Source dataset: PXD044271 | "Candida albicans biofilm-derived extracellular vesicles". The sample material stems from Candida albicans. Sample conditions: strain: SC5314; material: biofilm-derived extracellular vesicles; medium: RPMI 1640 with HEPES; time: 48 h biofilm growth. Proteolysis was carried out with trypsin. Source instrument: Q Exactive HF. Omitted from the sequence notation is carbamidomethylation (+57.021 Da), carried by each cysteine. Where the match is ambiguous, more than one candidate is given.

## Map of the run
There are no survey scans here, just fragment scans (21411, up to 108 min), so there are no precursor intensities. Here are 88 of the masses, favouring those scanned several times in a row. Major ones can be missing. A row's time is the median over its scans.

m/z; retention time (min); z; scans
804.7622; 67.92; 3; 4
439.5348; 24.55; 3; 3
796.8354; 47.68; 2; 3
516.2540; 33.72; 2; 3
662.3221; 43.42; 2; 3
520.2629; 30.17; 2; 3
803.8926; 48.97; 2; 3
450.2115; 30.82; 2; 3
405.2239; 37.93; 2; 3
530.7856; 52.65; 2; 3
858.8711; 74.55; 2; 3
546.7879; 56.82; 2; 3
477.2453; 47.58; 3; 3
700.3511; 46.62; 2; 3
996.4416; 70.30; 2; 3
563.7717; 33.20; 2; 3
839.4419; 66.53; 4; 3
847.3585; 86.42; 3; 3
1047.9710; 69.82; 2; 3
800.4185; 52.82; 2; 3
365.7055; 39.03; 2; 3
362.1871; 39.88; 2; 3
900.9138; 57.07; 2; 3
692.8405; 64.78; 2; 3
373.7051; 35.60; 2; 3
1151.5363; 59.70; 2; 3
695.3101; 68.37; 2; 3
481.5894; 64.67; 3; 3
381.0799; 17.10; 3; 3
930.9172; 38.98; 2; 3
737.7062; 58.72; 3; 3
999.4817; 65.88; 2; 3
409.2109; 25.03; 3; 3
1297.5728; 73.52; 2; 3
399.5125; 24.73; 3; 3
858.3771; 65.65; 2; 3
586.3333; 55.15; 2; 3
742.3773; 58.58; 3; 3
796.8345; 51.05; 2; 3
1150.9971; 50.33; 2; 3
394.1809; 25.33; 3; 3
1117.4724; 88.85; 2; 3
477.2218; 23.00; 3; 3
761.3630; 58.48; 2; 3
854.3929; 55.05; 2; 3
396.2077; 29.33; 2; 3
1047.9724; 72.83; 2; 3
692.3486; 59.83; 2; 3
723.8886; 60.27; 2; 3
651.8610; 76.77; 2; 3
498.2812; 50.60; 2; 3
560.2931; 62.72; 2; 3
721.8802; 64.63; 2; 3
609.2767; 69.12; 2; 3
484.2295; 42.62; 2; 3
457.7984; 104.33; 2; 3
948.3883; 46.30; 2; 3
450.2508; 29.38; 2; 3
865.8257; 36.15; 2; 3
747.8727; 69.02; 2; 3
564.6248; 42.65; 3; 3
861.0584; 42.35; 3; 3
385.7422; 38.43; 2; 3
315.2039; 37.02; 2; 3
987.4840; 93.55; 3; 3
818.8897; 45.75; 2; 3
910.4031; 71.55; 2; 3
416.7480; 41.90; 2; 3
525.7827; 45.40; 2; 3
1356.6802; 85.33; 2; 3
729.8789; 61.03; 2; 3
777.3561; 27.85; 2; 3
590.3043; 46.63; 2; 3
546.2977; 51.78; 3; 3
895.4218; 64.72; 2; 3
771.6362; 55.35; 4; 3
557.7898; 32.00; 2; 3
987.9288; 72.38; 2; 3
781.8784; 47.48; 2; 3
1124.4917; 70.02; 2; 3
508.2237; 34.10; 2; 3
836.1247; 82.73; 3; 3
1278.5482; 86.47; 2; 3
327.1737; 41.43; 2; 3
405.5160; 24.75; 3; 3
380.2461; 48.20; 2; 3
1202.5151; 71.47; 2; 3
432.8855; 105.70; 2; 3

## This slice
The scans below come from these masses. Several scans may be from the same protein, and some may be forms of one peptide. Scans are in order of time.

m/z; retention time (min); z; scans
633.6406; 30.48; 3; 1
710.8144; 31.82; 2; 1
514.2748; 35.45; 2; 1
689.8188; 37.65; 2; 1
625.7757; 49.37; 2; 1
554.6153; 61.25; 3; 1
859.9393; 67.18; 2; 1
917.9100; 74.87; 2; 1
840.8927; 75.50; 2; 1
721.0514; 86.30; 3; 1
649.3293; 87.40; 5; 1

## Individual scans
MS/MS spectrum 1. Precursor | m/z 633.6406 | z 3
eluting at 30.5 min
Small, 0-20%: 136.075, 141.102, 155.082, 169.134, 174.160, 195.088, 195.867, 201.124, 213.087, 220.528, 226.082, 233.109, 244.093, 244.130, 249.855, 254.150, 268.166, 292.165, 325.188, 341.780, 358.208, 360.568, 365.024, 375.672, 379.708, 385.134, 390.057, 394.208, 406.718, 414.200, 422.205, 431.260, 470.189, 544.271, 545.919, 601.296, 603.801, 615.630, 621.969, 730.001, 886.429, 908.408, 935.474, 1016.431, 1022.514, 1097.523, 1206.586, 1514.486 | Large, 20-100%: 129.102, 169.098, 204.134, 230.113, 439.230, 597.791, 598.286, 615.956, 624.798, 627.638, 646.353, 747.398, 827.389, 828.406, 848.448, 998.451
Interpreted peaks: y1-H2O = 129.102; immonium Y = 136.075; y2 = 204.134; b2-H2O = 226.082; b2 = 244.093; b4-NH3 = 385.134; y4 = 431.260; y12++ = 603.801; prec-H2O+++ = 627.638; y6 = 646.353; y7 = 747.398; y16++ = 828.406; y8 = 848.448; y9 = 935.474; y10 = 1022.514; y12 = 1206.586
Candidate sequences:
1) QDGTYKPSSSTTSQNLGK [99%]
From: Secreted aspartic protease 8 (SAP8, Q5AEM6)

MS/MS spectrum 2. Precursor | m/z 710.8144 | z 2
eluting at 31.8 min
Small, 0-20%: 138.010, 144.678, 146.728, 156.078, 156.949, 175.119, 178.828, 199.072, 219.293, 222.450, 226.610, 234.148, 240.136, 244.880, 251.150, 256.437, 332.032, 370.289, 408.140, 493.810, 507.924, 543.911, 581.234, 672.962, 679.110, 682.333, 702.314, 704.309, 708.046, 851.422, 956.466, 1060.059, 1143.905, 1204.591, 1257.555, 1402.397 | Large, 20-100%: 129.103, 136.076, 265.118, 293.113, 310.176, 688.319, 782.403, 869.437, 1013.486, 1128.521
Interpreted peaks: y1-H2O = 129.103; immonium Y = 136.076; a2 = 265.118; b2 = 293.113; y2 = 310.176; b3 = 408.140; y7 = 782.403; y8-H2O = 851.422; y8 = 869.437; y9 = 956.466; y10 = 1013.486; y11 = 1128.521; y12 = 1257.555
Candidate sequences:
1) YEDGSSSQGTVYK [98%]
From: Secreted aspartic protease 8 (SAP8, Q5AEM6)

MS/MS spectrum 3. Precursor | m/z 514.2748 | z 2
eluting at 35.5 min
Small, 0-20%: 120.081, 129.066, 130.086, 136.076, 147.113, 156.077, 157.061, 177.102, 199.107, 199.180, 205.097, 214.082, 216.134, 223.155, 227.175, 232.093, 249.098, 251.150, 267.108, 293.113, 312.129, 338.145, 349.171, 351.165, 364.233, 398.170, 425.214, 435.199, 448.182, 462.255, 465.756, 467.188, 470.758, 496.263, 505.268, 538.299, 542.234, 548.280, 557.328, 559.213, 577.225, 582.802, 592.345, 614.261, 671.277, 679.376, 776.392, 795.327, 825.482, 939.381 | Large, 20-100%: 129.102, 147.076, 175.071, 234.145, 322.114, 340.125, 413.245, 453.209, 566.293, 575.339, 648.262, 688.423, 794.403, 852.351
Interpreted peaks: y1-H2O = 129.102; y1-NH3 = 130.086; y1 = 147.113; a2 = 175.071; LI-CO internal = 199.180; y2-H2O = 216.134; HL-CO internal = 223.155; LI internal = 227.175; y2 = 234.145; HL internal = 251.150; a3 = 312.129; b3-H2O = 322.114; b3 = 340.125; y3 = 349.171; HLI internal = 364.233; y7++ = 413.245; a4 = 425.214; b4-H2O = 435.199; b4 = 453.209; y4 = 462.255; y8++ = 470.758; prec-H2O++ = 505.268; a5 = 538.299; b5-H2O = 548.280; y5-H2O = 557.328; b5 = 566.293; y5 = 575.339; b6 = 679.376; y6 = 688.423; b7-H2O = 776.392; b7 = 794.403; y7 = 825.482
Candidate sequences:
1) SDHLIIDSK [99%]
From: Hsp90 cochaperone (SBA1, A0A1D8PQ94)

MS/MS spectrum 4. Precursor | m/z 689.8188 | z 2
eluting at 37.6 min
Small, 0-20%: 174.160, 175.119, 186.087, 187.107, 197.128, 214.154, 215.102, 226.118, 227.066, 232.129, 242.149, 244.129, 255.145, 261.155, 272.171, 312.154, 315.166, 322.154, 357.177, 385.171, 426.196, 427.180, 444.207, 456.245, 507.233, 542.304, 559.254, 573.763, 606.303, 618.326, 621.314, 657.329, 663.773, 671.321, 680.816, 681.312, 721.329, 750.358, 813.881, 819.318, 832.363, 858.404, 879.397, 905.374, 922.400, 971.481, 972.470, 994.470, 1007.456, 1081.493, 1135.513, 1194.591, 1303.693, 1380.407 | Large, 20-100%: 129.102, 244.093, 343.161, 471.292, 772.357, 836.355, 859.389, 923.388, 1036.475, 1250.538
Interpreted peaks: y1 = 175.119; b2-H2O = 226.118; b2 = 244.129; y2-NH3 = 255.145; y2 = 272.171; y8-H2O++ = 559.254; y4 = 621.314; prec-H2O++ = 680.816; prec-NH3++ = 681.312; y5 = 750.358; y6 = 879.397; y7 = 1007.456; y8 = 1135.513; y9 = 1250.538
Candidate sequences:
1) KDQQEEYWPR [90%]
From: Hsp90 cochaperone (SBA1, A0A1D8PQ94)

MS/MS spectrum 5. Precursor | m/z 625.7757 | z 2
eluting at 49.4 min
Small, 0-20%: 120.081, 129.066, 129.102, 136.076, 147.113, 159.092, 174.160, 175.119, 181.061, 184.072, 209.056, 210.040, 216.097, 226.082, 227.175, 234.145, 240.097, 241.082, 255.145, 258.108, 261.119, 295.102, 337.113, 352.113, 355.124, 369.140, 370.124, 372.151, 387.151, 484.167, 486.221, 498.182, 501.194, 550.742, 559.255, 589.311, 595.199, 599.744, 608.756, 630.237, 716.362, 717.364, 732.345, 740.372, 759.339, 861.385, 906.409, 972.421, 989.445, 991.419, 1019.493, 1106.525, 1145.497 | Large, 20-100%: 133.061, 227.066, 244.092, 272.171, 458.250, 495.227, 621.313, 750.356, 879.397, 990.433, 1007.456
Compared with scan 4, the neutral mass is about 128.09 Da lighter. Recurring here: scan 4's y1, y2, y4, y5, y6 and y7.
Interpreted peaks: immonium Y = 136.076; immonium W = 159.092; y1 = 175.119; a2 = 216.097; b2-H2O = 226.082; b2-NH3 = 227.066; QE-H2O internal = 240.097; b2 = 244.092; y2-NH3 = 255.145; QE internal = 258.108; y2 = 272.171; b3-NH3 = 355.124; QEE-H2O internal = 369.140; b3 = 372.151; QEE internal = 387.151; y3 = 458.250; b4-NH3 = 484.167; y7-H2O++ = 495.227; b4 = 501.194; y8-H2O++ = 559.255; y4 = 621.313; b5 = 630.237; y5-H2O = 732.345; y5 = 750.356; y6-H2O = 861.385; y6 = 879.397; y7-H2O = 989.445; y7-NH3 = 990.433; y7 = 1007.456
Candidate sequences:
1) DQQEEYWPR [99%]
From: Hsp90 cochaperone (SBA1, A0A1D8PQ94)

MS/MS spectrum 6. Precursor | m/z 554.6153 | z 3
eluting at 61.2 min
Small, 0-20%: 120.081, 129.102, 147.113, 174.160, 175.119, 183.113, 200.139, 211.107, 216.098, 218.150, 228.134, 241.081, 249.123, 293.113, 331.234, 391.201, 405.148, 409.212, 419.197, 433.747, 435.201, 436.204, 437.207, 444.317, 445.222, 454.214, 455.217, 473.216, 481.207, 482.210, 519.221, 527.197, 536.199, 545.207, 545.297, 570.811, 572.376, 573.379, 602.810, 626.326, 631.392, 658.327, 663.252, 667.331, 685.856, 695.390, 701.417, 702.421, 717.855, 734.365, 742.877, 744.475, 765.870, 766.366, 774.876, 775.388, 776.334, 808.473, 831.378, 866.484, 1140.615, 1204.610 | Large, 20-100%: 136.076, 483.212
Interpreted peaks: immonium F = 120.081; y1 = 175.119; a2 = 200.139; b2-NH3 = 211.107; b2 = 228.134; y11+++ = 445.222; y9++ = 545.297; y10-CH4SO++ = 570.811; y10++ = 602.810; y5-CH4SO = 631.392; y11-H2O++ = 658.327; y11++ = 667.331; y12-CH4SO++ = 685.856; y5 = 695.390; y12++ = 717.855; y13-CH4SO++ = 742.877; y6-CH4SO = 744.475; y13-H2O++ = 765.870; y13-NH3++ = 766.366; y13++ = 774.876; y6 = 808.473; y10-CH4SO = 1140.615; y10 = 1204.610
Candidate sequences:
1) INTEN[+0.9840]GSHIFM[+15.9949]ILR [99%]
From: Hsp90 cochaperone (SBA1, A0A1D8PQ94)

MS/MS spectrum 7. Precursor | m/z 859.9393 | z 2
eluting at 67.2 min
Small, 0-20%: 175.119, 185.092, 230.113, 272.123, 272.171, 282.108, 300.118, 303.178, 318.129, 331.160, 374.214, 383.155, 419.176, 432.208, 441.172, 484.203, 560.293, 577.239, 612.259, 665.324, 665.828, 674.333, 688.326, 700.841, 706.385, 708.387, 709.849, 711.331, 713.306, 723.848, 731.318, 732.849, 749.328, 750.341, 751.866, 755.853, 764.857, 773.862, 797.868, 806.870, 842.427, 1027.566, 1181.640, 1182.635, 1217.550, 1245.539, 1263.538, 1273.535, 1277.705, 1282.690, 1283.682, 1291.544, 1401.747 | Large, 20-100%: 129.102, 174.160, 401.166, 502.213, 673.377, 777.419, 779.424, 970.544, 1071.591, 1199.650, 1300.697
Interpreted peaks: y1 = 175.119; TQ internal = 230.113; b3-H2O = 300.118; y2 = 303.178; b3 = 318.129; TTQ internal = 331.160; y3 = 374.214; b4-H2O = 401.166; b4 = 419.176; TTTQ internal = 432.208; b5-H2O = 502.213; y4 = 560.293; y5 = 673.377; b7-H2O = 731.318; b7 = 749.328; y8 = 970.544; y9 = 1071.591; y10-H2O = 1181.640; y10-NH3 = 1182.635; y10 = 1199.650; y11-H2O = 1282.690; y11-NH3 = 1283.682; y11 = 1300.697; y12 = 1401.747
Candidate sequences:
1) [+42.0106]-SSTTTQTPTVLWAQR [99%]
From: Hsp90 cochaperone (SBA1, A0A1D8PQ94)

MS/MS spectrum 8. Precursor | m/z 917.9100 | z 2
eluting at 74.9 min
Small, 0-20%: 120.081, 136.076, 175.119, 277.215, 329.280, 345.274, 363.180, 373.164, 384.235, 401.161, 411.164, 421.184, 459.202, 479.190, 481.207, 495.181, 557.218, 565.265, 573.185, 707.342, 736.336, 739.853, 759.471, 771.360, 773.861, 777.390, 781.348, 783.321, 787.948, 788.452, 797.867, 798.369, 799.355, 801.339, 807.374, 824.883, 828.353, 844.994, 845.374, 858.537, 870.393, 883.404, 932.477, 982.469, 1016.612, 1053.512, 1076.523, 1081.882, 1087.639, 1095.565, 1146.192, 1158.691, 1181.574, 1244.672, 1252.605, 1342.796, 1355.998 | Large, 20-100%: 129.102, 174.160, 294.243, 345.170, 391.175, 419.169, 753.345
Interpreted peaks: no assignments
Candidate sequences: no peptide assigned
Seems to contain ions of: YATASAIAASAVTSLVLAR (2+), giving y1 = 175.119; b6 = 565.265; y7 = 759.471; y8 = 858.537; y10 = 1016.612; y12 = 1158.691

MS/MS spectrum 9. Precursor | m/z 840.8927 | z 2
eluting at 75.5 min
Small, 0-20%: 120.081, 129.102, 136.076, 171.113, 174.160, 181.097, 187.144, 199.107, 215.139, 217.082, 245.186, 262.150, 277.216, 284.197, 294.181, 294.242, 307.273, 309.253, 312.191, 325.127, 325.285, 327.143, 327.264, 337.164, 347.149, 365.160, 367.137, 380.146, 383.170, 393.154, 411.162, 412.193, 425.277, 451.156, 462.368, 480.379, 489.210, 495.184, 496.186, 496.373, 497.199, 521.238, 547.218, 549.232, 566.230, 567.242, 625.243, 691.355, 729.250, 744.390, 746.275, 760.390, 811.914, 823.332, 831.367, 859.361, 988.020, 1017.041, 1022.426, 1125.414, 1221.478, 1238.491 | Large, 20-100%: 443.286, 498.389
Interpreted peaks: no assignments
Candidate sequences: no confident match

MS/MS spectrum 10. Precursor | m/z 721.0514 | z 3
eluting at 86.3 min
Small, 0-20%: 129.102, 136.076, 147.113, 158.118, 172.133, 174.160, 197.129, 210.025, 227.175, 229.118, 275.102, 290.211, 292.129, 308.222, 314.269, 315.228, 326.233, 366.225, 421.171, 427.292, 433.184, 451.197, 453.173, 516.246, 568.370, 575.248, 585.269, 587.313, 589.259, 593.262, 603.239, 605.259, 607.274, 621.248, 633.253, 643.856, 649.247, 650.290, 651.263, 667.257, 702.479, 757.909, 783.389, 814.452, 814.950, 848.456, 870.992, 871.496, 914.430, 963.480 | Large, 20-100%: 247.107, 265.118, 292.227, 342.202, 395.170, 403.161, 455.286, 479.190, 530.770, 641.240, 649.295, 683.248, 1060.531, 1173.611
Interpreted peaks: y1-H2O = 129.102; immonium Y = 136.076; y1 = 147.113; a2 = 265.118; b2-H2O = 275.102; IID internal = 342.202; b3-H2O = 403.161; b3 = 421.171; IIDL internal = 455.286; b4-H2O = 516.246; y9++ = 530.770; y10++ = 587.313; y5-H2O = 589.259; y5 = 607.274; y11++ = 643.856; y13++ = 757.909; y14++ = 814.452; y14++ 13C = 814.950; y7 = 848.456; y15++ = 870.992; y15++ 13C = 871.496; y8 = 963.480; y9 = 1060.531; y10 = 1173.611
Candidate sequences:
1) EYQIIDLLLPDLKDDVMK [99%]
From: Small ribosomal subunit protein uS5 (RPS21, Q5A900)

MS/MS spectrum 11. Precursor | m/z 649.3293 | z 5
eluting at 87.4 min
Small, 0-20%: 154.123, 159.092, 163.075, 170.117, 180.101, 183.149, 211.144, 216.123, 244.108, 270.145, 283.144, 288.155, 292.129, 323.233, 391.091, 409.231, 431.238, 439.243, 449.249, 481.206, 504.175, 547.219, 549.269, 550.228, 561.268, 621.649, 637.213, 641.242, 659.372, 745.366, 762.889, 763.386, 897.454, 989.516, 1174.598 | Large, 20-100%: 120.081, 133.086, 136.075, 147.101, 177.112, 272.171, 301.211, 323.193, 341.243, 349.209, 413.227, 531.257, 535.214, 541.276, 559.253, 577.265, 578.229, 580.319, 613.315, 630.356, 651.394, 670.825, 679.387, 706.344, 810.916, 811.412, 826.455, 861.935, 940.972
Interpreted peaks: no assignments
Candidate sequences: unknown

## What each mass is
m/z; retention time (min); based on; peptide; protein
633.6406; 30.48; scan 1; QDGTYKPSSSTTSQNLGK; SAP8
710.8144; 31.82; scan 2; YEDGSSSQGTVYK; SAP8
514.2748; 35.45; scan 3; SDHLIIDSK; SBA1
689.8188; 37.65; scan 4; KDQQEEYWPR; SBA1
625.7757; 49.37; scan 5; DQQEEYWPR; SBA1
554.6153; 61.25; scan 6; INTEN[+0.9840]GSHIFM[+15.9949]ILR; SBA1
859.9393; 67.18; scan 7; [+42.0106]-SSTTTQTPTVLWAQR; SBA1
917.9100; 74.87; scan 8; unlabelled; -
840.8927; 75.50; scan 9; unlabelled; -
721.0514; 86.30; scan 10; EYQIIDLLLPDLKDDVMK; RPS21
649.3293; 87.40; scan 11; unlabelled; -

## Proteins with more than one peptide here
- Scans 1 and 2: 2 peptides of Secreted aspartic protease 8 (SAP8, Q5AEM6). These scans cover residues 136-153 and 159-171 of its 405 residues.
- Scans 3, 4, 5, 6 and 7: 5 peptides of Hsp90 cochaperone (SBA1, A0A1D8PQ94). These scans cover residues 2-16, 45-53, 81-94 and 96-105 of its 221 residues.